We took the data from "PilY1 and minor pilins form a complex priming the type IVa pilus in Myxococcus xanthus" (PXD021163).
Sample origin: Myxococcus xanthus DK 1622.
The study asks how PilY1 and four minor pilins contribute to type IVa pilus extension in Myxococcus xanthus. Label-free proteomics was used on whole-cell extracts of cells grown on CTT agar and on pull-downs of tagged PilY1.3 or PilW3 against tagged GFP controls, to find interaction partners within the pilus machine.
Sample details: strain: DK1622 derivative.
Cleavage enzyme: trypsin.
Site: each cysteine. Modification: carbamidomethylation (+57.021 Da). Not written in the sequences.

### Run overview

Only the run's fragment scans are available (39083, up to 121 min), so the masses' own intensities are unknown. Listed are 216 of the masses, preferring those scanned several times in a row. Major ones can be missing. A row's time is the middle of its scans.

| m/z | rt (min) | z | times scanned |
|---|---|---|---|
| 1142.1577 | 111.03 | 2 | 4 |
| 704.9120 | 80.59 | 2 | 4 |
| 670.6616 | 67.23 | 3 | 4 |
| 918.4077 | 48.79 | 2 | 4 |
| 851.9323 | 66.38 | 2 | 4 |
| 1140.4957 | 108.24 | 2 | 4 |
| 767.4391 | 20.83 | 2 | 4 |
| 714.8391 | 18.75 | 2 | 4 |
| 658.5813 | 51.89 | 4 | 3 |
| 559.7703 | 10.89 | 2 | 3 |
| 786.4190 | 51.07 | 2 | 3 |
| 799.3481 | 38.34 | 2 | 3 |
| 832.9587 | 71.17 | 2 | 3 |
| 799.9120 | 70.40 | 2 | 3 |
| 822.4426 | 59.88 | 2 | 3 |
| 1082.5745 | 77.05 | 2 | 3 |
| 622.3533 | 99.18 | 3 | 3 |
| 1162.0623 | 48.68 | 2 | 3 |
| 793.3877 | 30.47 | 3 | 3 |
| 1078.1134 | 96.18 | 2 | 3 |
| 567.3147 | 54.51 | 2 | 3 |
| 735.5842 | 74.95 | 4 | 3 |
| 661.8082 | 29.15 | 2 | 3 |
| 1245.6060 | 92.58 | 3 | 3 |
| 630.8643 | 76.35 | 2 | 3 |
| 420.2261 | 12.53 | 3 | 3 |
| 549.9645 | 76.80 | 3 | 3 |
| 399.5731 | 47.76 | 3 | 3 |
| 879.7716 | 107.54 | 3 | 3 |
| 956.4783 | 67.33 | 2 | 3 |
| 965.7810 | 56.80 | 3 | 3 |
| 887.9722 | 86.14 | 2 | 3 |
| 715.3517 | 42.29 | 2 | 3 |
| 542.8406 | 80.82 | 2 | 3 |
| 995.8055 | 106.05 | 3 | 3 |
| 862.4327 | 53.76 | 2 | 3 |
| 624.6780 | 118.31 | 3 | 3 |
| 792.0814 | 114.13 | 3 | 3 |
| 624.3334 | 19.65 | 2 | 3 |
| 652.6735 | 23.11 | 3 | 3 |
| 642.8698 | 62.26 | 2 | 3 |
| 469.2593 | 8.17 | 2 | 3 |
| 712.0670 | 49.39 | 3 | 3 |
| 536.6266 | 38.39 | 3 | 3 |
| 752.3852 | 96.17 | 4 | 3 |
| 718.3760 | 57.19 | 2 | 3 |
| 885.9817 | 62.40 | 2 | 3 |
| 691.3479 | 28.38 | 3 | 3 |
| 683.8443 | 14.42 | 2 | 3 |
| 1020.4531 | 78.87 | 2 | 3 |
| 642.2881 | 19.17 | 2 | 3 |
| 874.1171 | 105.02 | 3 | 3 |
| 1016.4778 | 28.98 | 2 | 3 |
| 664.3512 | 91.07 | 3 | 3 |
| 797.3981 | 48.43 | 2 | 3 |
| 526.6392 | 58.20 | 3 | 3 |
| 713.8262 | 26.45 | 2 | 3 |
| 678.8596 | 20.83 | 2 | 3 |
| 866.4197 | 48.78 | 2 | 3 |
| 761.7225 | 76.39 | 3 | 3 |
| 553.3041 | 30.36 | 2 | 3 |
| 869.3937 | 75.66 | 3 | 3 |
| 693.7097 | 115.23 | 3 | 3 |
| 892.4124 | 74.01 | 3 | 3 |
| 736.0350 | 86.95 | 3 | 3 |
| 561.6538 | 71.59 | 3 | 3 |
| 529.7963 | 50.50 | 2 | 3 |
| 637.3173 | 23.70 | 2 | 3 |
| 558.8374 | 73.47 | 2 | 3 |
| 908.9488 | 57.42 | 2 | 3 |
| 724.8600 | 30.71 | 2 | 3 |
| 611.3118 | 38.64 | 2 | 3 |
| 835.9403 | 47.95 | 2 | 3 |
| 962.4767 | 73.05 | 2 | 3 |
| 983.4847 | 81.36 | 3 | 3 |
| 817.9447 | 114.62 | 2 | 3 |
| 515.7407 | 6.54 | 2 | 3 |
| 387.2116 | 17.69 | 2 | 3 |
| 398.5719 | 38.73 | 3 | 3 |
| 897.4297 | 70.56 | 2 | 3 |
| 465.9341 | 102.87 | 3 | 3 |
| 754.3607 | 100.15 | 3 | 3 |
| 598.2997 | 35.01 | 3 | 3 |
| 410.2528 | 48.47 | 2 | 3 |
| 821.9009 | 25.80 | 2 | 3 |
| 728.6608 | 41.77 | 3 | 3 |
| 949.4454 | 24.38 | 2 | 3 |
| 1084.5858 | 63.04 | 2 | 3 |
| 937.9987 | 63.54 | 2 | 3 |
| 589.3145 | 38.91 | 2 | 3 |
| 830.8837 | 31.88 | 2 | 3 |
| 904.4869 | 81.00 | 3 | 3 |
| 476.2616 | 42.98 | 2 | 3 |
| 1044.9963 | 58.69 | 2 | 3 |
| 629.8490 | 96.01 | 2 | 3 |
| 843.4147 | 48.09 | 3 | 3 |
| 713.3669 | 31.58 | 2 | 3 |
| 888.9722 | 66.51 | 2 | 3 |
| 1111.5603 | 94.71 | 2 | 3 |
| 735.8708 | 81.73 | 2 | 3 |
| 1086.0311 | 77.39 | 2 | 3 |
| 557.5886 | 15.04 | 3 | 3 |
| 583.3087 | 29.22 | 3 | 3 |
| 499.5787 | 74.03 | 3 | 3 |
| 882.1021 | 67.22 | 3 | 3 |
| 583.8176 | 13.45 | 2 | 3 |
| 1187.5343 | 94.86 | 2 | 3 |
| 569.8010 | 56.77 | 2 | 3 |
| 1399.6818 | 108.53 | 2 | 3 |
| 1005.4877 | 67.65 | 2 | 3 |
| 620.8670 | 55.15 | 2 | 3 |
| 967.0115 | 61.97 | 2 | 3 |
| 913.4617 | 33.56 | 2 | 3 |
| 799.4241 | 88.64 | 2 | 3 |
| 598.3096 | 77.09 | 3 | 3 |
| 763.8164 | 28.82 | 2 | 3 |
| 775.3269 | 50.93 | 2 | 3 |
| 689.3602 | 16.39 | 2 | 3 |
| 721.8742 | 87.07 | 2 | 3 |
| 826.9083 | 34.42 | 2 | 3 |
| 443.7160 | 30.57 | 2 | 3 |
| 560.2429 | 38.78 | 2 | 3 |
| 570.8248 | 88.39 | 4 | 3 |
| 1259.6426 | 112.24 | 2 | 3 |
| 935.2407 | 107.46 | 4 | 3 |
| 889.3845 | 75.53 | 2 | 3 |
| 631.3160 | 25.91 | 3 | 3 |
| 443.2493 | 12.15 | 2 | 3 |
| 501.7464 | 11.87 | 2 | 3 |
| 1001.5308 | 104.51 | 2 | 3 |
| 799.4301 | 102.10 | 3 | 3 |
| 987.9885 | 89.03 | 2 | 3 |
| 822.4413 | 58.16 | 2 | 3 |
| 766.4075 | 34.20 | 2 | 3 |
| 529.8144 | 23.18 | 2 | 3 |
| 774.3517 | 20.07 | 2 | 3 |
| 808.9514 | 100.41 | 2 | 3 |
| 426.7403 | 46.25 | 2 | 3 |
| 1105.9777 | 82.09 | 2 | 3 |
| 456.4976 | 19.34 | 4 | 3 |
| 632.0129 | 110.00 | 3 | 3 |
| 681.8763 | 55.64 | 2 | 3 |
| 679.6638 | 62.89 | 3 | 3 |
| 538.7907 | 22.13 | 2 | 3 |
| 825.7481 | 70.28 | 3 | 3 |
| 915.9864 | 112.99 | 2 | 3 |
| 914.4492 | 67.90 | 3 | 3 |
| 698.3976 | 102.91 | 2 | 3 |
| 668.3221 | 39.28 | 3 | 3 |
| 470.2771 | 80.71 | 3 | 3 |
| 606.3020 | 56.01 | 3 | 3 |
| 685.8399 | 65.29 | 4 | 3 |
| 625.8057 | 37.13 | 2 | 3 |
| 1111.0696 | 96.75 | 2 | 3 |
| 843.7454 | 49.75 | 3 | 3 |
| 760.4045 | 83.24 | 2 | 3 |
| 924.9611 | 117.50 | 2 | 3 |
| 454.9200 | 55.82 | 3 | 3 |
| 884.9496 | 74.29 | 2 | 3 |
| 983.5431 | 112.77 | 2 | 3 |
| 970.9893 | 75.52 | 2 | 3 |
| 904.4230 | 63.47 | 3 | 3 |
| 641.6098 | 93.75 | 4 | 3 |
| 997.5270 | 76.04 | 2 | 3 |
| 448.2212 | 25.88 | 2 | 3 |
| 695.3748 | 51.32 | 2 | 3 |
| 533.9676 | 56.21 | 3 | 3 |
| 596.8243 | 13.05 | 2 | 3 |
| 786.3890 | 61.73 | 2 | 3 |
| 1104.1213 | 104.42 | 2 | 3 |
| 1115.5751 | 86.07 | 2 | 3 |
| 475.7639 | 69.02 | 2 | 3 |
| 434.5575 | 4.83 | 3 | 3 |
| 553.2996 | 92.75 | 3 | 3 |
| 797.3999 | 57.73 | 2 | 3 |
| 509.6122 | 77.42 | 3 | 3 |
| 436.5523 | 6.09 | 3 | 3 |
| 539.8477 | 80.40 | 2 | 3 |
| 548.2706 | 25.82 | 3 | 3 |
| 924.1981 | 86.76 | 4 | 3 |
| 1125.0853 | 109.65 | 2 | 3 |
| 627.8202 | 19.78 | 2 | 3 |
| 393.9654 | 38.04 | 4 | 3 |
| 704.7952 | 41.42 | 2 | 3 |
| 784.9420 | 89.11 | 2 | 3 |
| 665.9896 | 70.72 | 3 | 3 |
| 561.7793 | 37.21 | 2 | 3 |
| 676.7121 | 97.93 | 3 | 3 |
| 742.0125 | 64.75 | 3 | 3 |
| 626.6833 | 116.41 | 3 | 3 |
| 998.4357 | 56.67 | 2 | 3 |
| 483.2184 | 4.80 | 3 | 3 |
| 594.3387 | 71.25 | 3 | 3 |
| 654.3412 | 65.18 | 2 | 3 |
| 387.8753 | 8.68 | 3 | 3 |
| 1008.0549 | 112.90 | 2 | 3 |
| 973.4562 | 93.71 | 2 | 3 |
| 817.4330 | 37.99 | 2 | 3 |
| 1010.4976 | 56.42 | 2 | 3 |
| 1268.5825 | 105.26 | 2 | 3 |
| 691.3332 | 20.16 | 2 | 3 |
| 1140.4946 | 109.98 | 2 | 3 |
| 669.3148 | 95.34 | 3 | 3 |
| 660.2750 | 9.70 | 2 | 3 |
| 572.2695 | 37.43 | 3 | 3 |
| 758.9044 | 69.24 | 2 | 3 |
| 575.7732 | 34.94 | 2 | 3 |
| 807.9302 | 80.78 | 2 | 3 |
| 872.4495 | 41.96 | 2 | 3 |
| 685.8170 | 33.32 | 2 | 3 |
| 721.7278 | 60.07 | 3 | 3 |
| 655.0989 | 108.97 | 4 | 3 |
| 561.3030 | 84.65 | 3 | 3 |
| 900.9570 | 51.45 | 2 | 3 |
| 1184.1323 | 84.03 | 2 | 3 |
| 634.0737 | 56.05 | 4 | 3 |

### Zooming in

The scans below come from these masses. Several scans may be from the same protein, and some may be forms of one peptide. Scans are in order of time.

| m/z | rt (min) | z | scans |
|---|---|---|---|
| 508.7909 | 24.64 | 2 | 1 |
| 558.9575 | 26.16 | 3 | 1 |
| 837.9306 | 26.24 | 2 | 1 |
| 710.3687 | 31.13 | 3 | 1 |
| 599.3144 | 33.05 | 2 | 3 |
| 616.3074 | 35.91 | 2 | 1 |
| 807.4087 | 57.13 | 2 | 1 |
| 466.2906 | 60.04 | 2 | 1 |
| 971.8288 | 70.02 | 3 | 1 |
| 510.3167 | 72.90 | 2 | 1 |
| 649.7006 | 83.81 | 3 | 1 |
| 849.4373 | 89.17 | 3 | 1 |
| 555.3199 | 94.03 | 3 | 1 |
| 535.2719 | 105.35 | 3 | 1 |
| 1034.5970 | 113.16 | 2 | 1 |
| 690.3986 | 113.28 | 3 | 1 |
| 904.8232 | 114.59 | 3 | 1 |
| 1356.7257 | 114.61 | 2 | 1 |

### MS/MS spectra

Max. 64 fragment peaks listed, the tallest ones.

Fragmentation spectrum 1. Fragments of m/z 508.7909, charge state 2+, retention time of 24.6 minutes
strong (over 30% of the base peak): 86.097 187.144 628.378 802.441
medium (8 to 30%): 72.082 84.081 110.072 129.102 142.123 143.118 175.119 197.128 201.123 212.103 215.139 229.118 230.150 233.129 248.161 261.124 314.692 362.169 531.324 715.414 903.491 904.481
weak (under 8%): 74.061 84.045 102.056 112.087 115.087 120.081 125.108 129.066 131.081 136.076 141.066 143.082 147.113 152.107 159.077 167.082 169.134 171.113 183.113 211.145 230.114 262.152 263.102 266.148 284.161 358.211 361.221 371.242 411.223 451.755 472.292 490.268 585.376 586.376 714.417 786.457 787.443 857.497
Proposed peptide: LTSSPGLVSR
Confidence: firm, 99%
Protein: Heavy metal efflux pump, CzcA family (MXAN_3449, Q1D6S7)
Assigned peaks: 72.082 is imm(V), 74.061 is imm(T), 86.097 is imm(L/I), 112.087 is imm(R-NH3), 143.118 is internal GL-CO, 171.113 is internal GL, 175.119 is y1, 187.144 is a2, 197.128 is b2-H2O, 215.139 is b2, 262.152 is y2, 284.161 is b3-H2O, 314.692 is y6++, 358.211 is y7++, 361.221 is y3, 531.324 is y5, 628.378 is y6, 715.414 is y7, 802.441 is y8, 903.491 is y9

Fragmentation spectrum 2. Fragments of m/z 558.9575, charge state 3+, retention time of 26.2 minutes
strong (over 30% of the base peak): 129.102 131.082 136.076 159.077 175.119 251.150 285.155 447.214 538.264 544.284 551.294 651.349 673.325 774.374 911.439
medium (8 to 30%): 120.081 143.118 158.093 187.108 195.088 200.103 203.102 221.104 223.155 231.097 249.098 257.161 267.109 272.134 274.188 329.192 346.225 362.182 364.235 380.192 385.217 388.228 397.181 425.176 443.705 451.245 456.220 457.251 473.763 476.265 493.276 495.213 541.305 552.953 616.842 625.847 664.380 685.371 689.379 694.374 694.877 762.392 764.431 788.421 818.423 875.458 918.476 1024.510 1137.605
Proposed peptide: SAEHLLLHTESQGPR
Confidence: firm, 99%
Protein: Acetyltransferase, GNAT family (MXAN_2329, Q1D9X4)
Assigned peaks: 131.082 is a2, 158.093 is y1-NH3, 159.077 is b2, 175.119 is y1, 203.102 is internal TE-CO, 223.155 is internal HL-CO, 231.097 is internal TE, 249.098 is internal EH-H2O, 251.150 is internal HL, 267.109 is internal EH, 329.192 is y3, 362.182 is internal EHL-H2O, 364.235 is internal HLL, 380.192 is internal EHL, 397.181 is a4, 425.176 is b4, 447.214 is y8-H2O++, 451.245 is b8++, 456.220 is y8++, 457.251 is y4, 493.276 is internal EHLL, 538.264 is b5, 544.284 is y5, 552.953 is prec-H2O+++, 616.842 is y11-H2O++, 625.847 is y11++, 651.349 is b6, 673.325 is y6, 685.371 is y12-H2O++, 694.374 is y12++, 694.877 is y12++ isotope, 764.431 is b7, 774.374 is y7, 911.439 is y8, 1024.510 is y9, 1137.605 is y10

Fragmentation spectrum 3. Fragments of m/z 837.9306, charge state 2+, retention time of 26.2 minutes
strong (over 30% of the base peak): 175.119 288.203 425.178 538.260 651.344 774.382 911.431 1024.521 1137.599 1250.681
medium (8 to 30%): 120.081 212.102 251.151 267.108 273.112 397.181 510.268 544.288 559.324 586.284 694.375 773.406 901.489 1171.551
The same neutral mass as scan 2, in a different charge state and at about the same time. Recurring here: scan 2's b6, y1, y5, y7, y8, y9, y10 and y12++.
Proposed peptide: SAEHLLLHTESQGPR
Confidence: firm, 99%
Protein: Acetyltransferase, GNAT family (MXAN_2329, Q1D9X4)
Assigned peaks: 175.119 is y1, 251.151 is internal HL, 267.108 is internal EH, 397.181 is a4, 425.178 is b4, 510.268 is a5, 538.260 is b5, 544.288 is y5, 651.344 is b6, 694.375 is y12++, 774.382 is y7, 901.489 is b8, 911.431 is y8, 1024.521 is y9, 1137.599 is y10, 1250.681 is y11

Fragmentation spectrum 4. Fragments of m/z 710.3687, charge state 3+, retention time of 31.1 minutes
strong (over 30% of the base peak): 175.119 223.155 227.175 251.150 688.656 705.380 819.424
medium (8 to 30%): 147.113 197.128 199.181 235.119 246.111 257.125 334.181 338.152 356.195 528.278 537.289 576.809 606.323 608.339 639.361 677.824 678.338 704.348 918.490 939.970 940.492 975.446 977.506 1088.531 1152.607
Proposed peptide: HLGAQVIEEPHVNPAPQHR
Confidence: good, 90%
Protein: Glyoxalase family protein (MXAN_1781, Q1DBE4)
Assigned peaks: 175.119 is y1, 223.155 is a2, 235.119 is internal PH, 251.150 is b2, 257.125 is internal GAQ, 356.195 is internal GAQV, 528.278 is y9++, 537.289 is y4, 576.809 is y10++, 704.348 is b13-NH3++, 705.380 is y6, 819.424 is y7, 918.490 is y8, 977.506 is b9, 1152.607 is y10

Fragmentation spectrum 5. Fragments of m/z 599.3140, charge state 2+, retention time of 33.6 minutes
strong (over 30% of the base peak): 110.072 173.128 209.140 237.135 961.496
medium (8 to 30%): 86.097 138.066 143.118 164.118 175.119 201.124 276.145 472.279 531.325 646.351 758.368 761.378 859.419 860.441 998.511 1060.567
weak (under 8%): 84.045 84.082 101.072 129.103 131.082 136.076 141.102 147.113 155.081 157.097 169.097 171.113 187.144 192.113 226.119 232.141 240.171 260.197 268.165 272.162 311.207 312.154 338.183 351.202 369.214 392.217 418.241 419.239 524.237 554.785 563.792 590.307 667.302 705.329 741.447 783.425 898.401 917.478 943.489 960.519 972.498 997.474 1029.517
Proposed peptide: APGLTPEEVER
Confidence: fair, 65%
Protein: Heavy metal efflux pump, CzcA family (MXAN_3449, Q1D6S7), if the peptide is right
Assigned peaks: 84.045 is imm(E-H2O), 86.097 is imm(L/I), 141.102 is a2, 169.097 is b2, 175.119 is y1, 226.119 is b3, 554.785 is y10-H2O++, 563.792 is y10++, 590.307 is prec-H2O++, 758.368 is y6, 859.419 is y7, 972.498 is y8, 1029.517 is y9

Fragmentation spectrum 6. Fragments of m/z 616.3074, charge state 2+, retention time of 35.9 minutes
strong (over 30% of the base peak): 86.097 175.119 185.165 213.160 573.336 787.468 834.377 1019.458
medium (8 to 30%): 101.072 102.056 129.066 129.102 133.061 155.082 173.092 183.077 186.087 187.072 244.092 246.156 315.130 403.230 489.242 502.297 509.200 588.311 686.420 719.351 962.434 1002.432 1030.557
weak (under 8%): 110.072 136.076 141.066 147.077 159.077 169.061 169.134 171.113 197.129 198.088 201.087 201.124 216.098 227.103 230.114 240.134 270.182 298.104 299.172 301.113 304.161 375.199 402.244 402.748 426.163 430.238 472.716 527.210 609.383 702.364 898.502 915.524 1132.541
Proposed peptide: VLGQDMVNEAR
Confidence: firm, 99%
Protein: Beta-lactamase (MXAN_6450, Q1CYE9)
Assigned peaks: 86.097 is imm(L/I), 101.072 is imm(Q), 102.056 is imm(E), 171.113 is internal LG, 173.092 is internal EA-CO, 175.119 is y1, 183.077 is internal EA-H2O, 185.165 is a2, 186.087 is internal GQ, 201.087 is internal EA, 213.160 is b2, 216.098 is internal QD-CO, 244.092 is internal QD, 246.156 is y2, 270.182 is b3, 299.172 is internal LGQ, 301.113 is internal GQD, 315.130 is internal NEA, 375.199 is y3, 472.716 is y8-H2O++, 489.242 is y4, 588.311 is y5, 719.351 is y6, 834.377 is y7, 962.434 is y8, 1002.432 is y9-NH3, 1019.458 is y9, 1132.541 is y10

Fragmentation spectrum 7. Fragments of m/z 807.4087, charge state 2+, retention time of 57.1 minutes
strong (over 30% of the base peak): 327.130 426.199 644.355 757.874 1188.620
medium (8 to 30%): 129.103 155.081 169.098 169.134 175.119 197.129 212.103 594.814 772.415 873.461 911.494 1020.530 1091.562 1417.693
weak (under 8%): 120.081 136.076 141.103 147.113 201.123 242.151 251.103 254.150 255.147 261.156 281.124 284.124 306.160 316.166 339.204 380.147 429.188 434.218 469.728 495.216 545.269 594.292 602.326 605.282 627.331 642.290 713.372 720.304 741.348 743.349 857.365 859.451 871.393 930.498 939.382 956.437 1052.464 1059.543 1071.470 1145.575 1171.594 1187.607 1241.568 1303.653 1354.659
Proposed peptide: VPGGDPAFTQPIQMR
Confidence: firm, 99%
Protein: Heavy metal efflux pump, CzcA family (MXAN_3449, Q1D6S7)
Assigned peaks: 120.081 is imm(F), 141.103 is internal PA-CO, 155.081 is internal PG, 169.098 is internal PA, 169.134 is a2, 175.119 is y1, 197.129 is b2, 212.103 is internal PGG, 242.151 is internal IQ, 254.150 is b3, 284.124 is internal DPA, 306.160 is y2, 316.166 is internal PAF, 327.130 is internal PGGD, 339.204 is internal QPI, 426.199 is b5, 434.218 is y3, 545.269 is internal PAFTQ, 594.292 is b7, 594.814 is y10++, 627.331 is y5-NH3, 644.355 is y5, 757.874 is y14++, 772.415 is y6, 873.461 is y7, 1020.530 is y8, 1091.562 is y9, 1171.594 is y10-NH3, 1188.620 is y10, 1303.653 is y11, 1417.693 is y13
Probable second peptide in the scan: YSLHNVSHMLGLDVHDCAQAR/3 at m/z 808.38, with 251.103 is b2, 605.282 is y5, 857.365 is y7, 956.437 is y8, 1071.470 is y9, 1241.568 is y11, 1354.659 is y12

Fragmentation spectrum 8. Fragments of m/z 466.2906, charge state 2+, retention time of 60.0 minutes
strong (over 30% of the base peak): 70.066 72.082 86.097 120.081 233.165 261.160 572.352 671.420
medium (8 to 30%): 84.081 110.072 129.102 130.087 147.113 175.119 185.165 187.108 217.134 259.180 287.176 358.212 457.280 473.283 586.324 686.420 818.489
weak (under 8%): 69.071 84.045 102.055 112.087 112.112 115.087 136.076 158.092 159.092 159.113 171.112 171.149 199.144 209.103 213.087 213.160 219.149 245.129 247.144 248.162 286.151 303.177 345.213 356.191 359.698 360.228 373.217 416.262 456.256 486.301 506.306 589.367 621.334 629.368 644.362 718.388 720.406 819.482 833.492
Proposed peptide: IFVVGLGAR
Confidence: firm, 99%
Protein: Cytosol aminopeptidase N-terminal domain protein (MXAN_4760, Q1D351)
Assigned peaks: 72.082 is imm(V), 86.097 is imm(L/I), 112.087 is imm(R-NH3), 120.081 is imm(F), 158.092 is y1-NH3, 171.112 is internal GL, 171.149 is internal VV-CO, 175.119 is y1, 199.144 is internal VV, 219.149 is internal FV-CO, 233.165 is a2, 247.144 is internal FV, 261.160 is b2, 286.151 is y3-NH3, 303.177 is y3, 360.228 is b3, 416.262 is y4, 456.256 is y5-NH3, 457.280 is prec-H2O++, 473.283 is y5, 572.352 is y6, 671.420 is y7, 686.420 is b7, 818.489 is y8

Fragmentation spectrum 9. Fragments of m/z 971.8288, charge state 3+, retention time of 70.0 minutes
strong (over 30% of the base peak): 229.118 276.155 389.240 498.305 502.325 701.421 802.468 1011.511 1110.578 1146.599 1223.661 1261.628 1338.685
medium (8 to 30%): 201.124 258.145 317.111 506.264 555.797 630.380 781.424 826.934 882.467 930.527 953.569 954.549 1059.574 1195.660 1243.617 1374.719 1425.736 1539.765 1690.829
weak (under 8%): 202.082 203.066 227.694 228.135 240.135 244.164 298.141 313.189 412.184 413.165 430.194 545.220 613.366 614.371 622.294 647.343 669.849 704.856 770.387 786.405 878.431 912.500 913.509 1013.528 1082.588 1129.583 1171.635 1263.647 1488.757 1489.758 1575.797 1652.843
Proposed peptide: VELRPGETEVIDSNLDSEQTAQLLEK
Confidence: firm, 99%
Protein: DUF4230 domain-containing protein (MXAN_6327, Q1CYS1)
Assigned peaks: 201.124 is a2, 202.082 is internal SN, 203.066 is internal DS, 228.135 is internal NL, 229.118 is b2, 258.145 is y2-H2O, 276.155 is y2, 313.189 is internal AQL, 317.111 is internal DSN, 389.240 is y3, 430.194 is internal IDSN, 498.305 is b4, 502.325 is y4, 506.264 is b9++, 555.797 is b10++, 613.366 is y5-NH3, 630.380 is y5, 669.849 is b12++, 701.421 is y6, 704.856 is b13-NH3++, 770.387 is b14++, 781.424 is b7, 802.468 is y7, 826.934 is b15++, 882.467 is b8, 913.509 is y8-NH3, 930.527 is y8, 1011.511 is b9, 1059.574 is y9, 1082.588 is a10, 1110.578 is b10, 1129.583 is y10-NH3, 1146.599 is y10, 1223.661 is b11, 1243.617 is y11-H2O, 1261.628 is y11, 1338.685 is b12, 1374.719 is y12, 1425.736 is b13, 1488.757 is y13, 1489.758 is y13 isotope, 1539.765 is b14, 1575.797 is y14, 1652.843 is b15, 1690.829 is y15

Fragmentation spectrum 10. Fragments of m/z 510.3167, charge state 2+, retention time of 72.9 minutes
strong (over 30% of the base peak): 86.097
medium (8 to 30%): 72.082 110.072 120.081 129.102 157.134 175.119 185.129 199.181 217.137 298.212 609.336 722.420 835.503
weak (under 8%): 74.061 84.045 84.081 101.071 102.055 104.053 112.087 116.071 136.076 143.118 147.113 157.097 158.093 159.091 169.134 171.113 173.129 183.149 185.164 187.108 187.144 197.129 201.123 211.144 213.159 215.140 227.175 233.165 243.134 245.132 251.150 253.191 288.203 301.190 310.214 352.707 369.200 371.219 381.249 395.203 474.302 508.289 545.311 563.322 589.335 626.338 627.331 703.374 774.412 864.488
Proposed peptide: ALLLTLGYR
Confidence: firm, 99%
Protein: DUF4230 domain-containing protein (MXAN_6327, Q1CYS1)
Assigned peaks: 74.061 is imm(T), 86.097 is imm(L/I), 112.087 is imm(R-NH3), 136.076 is imm(Y), 143.118 is internal LG-CO, 157.134 is a2, 158.093 is y1-NH3, 171.113 is internal LG, 175.119 is y1, 185.129 is b2, 187.144 is internal LT-CO, 197.129 is internal LT-H2O, 199.181 is internal LL-CO, 215.140 is internal LT, 227.175 is internal LL, 298.212 is b3, 352.707 is y6-H2O++, 395.203 is y3, 508.289 is y4, 609.336 is y5, 722.420 is y6, 835.503 is y7

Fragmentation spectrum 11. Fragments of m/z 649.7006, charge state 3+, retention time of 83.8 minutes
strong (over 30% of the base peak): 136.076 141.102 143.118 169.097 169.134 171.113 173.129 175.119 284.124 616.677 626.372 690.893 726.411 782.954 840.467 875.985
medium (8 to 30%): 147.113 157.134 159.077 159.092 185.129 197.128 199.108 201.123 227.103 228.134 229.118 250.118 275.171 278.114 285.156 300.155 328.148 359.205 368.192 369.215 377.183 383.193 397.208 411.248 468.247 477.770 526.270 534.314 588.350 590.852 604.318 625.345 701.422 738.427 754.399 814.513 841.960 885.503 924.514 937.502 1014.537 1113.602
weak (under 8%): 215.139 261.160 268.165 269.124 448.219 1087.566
Proposed peptide: VPADLAEALIPRPGAMAVR
Confidence: firm, 99%
Protein: Heavy metal efflux pump, CzcA family (MXAN_3449, Q1D6S7)
Assigned peaks: 141.102 is internal PA-CO, 143.118 is internal AV-CO, 157.134 is internal LA-CO, 169.097 is internal PA, 169.134 is a2, 171.113 is internal AV, 175.119 is y1, 185.129 is internal LA, 197.128 is b2, 201.123 is internal DL-CO, 229.118 is internal DL, 268.165 is b3, 284.124 is internal PAD, 300.155 is internal ADL, 383.193 is b4, 397.208 is internal PADL, 468.247 is internal PADLA, 477.770 is y9++, 534.314 is y10++, 590.852 is y11++, 604.318 is y6, 616.677 is y18+++, 626.372 is y12++, 690.893 is y13++, 726.411 is y14++, 782.954 is y15++, 840.467 is y16++, 875.985 is y17++, 924.514 is y18++, 937.502 is y9-NH3

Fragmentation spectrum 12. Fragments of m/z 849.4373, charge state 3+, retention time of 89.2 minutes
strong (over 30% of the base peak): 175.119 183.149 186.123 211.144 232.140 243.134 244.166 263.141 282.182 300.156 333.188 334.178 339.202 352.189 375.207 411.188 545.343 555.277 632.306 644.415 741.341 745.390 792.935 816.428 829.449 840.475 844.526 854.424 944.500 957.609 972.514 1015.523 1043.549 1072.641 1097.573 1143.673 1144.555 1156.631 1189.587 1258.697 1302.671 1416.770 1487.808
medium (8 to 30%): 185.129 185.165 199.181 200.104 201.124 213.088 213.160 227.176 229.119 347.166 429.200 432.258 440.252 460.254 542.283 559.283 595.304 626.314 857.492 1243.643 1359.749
Proposed peptide: unassigned

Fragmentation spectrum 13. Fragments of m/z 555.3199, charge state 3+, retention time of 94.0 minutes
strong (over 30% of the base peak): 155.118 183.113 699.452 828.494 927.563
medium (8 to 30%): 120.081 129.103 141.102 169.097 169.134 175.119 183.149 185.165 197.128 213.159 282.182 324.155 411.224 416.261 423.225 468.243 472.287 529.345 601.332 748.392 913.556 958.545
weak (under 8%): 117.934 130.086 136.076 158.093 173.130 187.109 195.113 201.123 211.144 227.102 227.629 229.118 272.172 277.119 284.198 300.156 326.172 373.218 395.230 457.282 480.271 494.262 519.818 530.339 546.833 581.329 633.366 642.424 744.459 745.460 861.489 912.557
Proposed peptide: VLAPPEVPLFEVTPR
Confidence: firm, 99%
Protein: Heavy metal efflux pump, CzcA family (MXAN_3449, Q1D6S7)
Assigned peaks: 120.081 is imm(F), 158.093 is y1-NH3, 175.119 is y1, 185.165 is a2, 213.159 is b2, 272.172 is y2, 284.198 is b3, 373.218 is y3, 472.287 is y4, 601.332 is y5, 748.392 is y6, 861.489 is y7, 958.545 is y8

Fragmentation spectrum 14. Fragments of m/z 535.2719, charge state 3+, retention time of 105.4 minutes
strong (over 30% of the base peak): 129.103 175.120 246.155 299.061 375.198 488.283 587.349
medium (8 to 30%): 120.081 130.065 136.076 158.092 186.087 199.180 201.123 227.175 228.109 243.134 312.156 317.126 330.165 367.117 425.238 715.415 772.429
Proposed peptide: ESLIEEMGQVLEAR
Confidence: firm, 99%
Protein: Heavy metal efflux pump, CzcA family (MXAN_3449, Q1D6S7)
Assigned peaks: 158.092 is y1-NH3, 175.120 is y1, 186.087 is internal GQ, 199.180 is internal LI-CO, 201.123 is internal SL, 227.175 is internal LI, 243.134 is internal IE, 246.155 is y2, 312.156 is b3-H2O, 317.126 is internal MGQ, 330.165 is b3, 375.198 is y3, 425.238 is b4-H2O, 488.283 is y4, 587.349 is y5, 715.415 is y6, 772.429 is y7

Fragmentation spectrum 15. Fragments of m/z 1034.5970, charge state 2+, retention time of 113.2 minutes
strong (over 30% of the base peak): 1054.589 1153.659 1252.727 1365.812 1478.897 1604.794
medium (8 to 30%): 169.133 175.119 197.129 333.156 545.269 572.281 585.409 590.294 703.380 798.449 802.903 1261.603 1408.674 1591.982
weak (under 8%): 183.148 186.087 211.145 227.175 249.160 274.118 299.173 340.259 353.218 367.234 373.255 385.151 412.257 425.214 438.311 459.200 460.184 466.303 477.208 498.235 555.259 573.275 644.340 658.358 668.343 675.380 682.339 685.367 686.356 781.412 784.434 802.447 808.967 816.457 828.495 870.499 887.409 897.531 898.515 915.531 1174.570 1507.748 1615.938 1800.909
Proposed peptide: GSFGQLLLVVPEQDLVVVR
Confidence: firm, 99%
Protein: Beta-lactamase (MXAN_6450, Q1CYE9)
Assigned peaks: 169.133 is internal VP-CO, 175.119 is y1, 186.087 is internal GQ, 197.129 is internal VP, 227.175 is internal LL, 274.118 is b3-H2O, 299.173 is internal GQL, 333.156 is internal FGQ, 340.259 is internal LLL, 373.255 is y3, 412.257 is internal GQLL, 459.200 is b5-H2O, 460.184 is b5-NH3, 477.208 is b5, 572.281 is b6-H2O, 585.409 is y5, 590.294 is b6, 675.380 is a7, 682.339 is internal PEQDLV, 685.367 is b7-H2O, 686.356 is b7-NH3, 703.380 is b7, 798.449 is b8-H2O, 816.457 is b8, 828.495 is y7, 915.531 is b9, 1054.589 is y9, 1153.659 is y10, 1252.727 is y11, 1365.812 is y12, 1478.897 is y13, 1591.982 is y14
Probable second peptide in the scan: VGIPVPVFSSSLAYLDSYR/2 at m/z 1035.55, with 367.234 is b4, 425.214 is y3, 466.303 is b5, 1174.570 is y10, 1261.603 is y11, 1408.674 is y12, 1507.748 is y13, 1604.794 is y14, 1800.909 is y16

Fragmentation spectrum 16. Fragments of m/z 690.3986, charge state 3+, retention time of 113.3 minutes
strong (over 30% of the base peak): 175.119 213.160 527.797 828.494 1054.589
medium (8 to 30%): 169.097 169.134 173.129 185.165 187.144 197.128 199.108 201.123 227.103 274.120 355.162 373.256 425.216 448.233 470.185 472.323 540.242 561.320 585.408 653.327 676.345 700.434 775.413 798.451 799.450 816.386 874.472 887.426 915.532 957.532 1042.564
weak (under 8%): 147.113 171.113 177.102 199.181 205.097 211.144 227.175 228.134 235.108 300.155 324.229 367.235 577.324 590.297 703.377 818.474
Proposed peptide: GSFGQLLLVVPEQDLVVVR at M+1
Confidence: firm, 99%
Protein: Beta-lactamase (MXAN_6450, Q1CYE9)
Assigned peaks: 169.134 is internal VP-CO, 175.119 is y1, 177.102 is internal FG-CO, 185.165 is internal LV-CO, 197.128 is internal VP, 199.108 is internal PE-CO, 199.181 is internal LL-CO, 205.097 is internal FG, 213.160 is internal LV, 227.103 is internal PE, 227.175 is internal LL, 235.108 is internal SF, 274.120 is b3-H2O, 355.162 is internal PEQ, 373.256 is y3, 470.185 is internal PEQD, 472.323 is y4, 527.797 is y9++, 585.408 is y5, 590.297 is b6, 700.434 is y6, 703.377 is b7, 798.451 is b8-H2O, 799.450 is b8-H2O isotope, 828.494 is y7, 915.532 is b9, 957.532 is y8, 1054.589 is y9

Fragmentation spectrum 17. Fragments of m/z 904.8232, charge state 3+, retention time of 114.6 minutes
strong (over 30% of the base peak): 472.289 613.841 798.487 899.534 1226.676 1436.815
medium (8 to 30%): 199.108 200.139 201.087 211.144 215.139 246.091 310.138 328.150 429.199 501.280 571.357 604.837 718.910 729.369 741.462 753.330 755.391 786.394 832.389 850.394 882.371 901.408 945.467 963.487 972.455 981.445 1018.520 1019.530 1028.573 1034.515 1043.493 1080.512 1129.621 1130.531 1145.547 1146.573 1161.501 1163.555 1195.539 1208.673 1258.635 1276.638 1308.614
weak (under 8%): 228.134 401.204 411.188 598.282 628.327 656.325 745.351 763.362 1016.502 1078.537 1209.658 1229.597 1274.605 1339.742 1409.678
Proposed peptide: LTGASDAFSLAELPLPTETGGLVPLSR
Confidence: firm, 99%
Protein: Heavy metal efflux pump, CzcA family (MXAN_3449, Q1D6S7)
Assigned peaks: 199.108 is internal PT, 201.087 is internal AE, 211.144 is internal LP, 215.139 is b2, 228.134 is y4-NH3++, 310.138 is internal PTE-H2O, 328.150 is internal PTE, 401.204 is internal SLAE, 429.199 is internal PTET, 472.289 is y4, 571.357 is y5, 598.282 is b7-H2O, 604.837 is y12-H2O++, 613.841 is y12++, 718.910 is y14++, 741.462 is y7, 745.351 is b8-H2O, 763.362 is b8, 798.487 is y8, 832.389 is b9-H2O, 850.394 is b9, 899.534 is y9, 945.467 is b10-H2O, 963.487 is b10, 1016.502 is b11-H2O, 1028.573 is y10, 1034.515 is b11, 1129.621 is y11, 1145.547 is b12-H2O, 1163.555 is b12, 1208.673 is y12-H2O, 1209.658 is y12-NH3, 1226.676 is y12, 1258.635 is b13-H2O, 1276.638 is b13, 1436.815 is y14

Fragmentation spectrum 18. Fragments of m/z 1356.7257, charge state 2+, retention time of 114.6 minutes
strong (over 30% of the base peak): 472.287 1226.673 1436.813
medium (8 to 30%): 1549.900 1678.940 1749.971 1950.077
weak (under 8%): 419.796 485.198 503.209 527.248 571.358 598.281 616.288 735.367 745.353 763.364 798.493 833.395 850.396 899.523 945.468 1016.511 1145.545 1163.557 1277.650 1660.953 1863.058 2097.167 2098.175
The same neutral mass as scan 17, in a different charge state and at about the same time. The peaks in common include that scan's b9, b12, y4, y5, y8, y9, y12 and y14.
Proposed peptide: LTGASDAFSLAELPLPTETGGLVPLSR
Confidence: good, 90%
Protein: Heavy metal efflux pump, CzcA family (MXAN_3449, Q1D6S7)
Assigned peaks: 472.287 is y4, 527.248 is b6-H2O, 571.358 is y5, 598.281 is b7-H2O, 616.288 is b7, 735.367 is a8, 745.353 is b8-H2O, 763.364 is b8, 798.493 is y8, 850.396 is b9, 899.523 is y9, 945.468 is b10-H2O, 1016.511 is b11-H2O, 1145.545 is b12-H2O, 1163.557 is b12, 1226.673 is y12, 1436.813 is y14, 1549.900 is y15, 1678.940 is y16, 1749.971 is y17, 1863.058 is y18, 1950.077 is y19, 2097.167 is y20

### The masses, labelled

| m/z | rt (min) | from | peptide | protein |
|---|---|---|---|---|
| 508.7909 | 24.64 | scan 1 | LTSSPGLVSR | Heavy metal efflux pump, CzcA family (Q1D6S7) |
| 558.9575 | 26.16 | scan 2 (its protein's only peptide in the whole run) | SAEHLLLHTESQGPR | Acetyltransferase, GNAT family (Q1D9X4) (rests on one peptide) |
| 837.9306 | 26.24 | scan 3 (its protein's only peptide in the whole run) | SAEHLLLHTESQGPR | Acetyltransferase, GNAT family (Q1D9X4) (rests on one peptide) |
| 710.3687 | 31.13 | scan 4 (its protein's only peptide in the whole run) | HLGAQVIEEPHVNPAPQHR | Glyoxalase family protein (Q1DBE4) (rests on one peptide) |
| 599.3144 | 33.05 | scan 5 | APGLTPEEVER (uncertain) | Heavy metal efflux pump, CzcA family (Q1D6S7), if the peptide is right |
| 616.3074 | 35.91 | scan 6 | VLGQDMVNEAR | Beta-lactamase (Q1CYE9) |
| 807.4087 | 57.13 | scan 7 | VPGGDPAFTQPIQMR | Heavy metal efflux pump, CzcA family (Q1D6S7) |
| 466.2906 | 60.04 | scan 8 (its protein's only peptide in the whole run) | IFVVGLGAR | Cytosol aminopeptidase N-terminal domain protein (Q1D351) (rests on one peptide) |
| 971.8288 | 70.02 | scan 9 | VELRPGETEVIDSNLDSEQTAQLLEK | DUF4230 domain-containing protein (Q1CYS1) |
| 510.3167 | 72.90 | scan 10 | ALLLTLGYR | DUF4230 domain-containing protein (Q1CYS1) |
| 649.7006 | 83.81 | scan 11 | VPADLAEALIPRPGAMAVR | Heavy metal efflux pump, CzcA family (Q1D6S7) |
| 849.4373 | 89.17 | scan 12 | unassigned | - |
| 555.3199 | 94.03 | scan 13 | VLAPPEVPLFEVTPR | Heavy metal efflux pump, CzcA family (Q1D6S7) |
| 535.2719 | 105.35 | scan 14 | ESLIEEMGQVLEAR | Heavy metal efflux pump, CzcA family (Q1D6S7) |
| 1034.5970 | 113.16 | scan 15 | GSFGQLLLVVPEQDLVVVR | Beta-lactamase (Q1CYE9) |
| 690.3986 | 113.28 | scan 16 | GSFGQLLLVVPEQDLVVVR at M+1 | Beta-lactamase (Q1CYE9) |
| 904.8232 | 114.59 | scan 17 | LTGASDAFSLAELPLPTETGGLVPLSR | Heavy metal efflux pump, CzcA family (Q1D6S7) |
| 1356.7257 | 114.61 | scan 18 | LTGASDAFSLAELPLPTETGGLVPLSR | Heavy metal efflux pump, CzcA family (Q1D6S7) |

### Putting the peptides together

- Scans 1, 7, 11, 13, 14, 17 and 18: 6 peptides of Heavy metal efflux pump, CzcA family (MXAN_3449, Q1D6S7). These scans cover residues 238-256, 635-663, 709-723, 766-792 and 798-807 of its 1029 residues. Scan 5 may belong here too.
- Scans 6, 15 and 16: 2 peptides of Beta-lactamase (MXAN_6450, Q1CYE9). These scans cover residues 408-418 and 484-502 of its 531 residues.
- Scans 9 and 10: 2 peptides of DUF4230 domain-containing protein (MXAN_6327, Q1CYS1). These scans cover residues 143-168 and 197-205 of its 219 residues.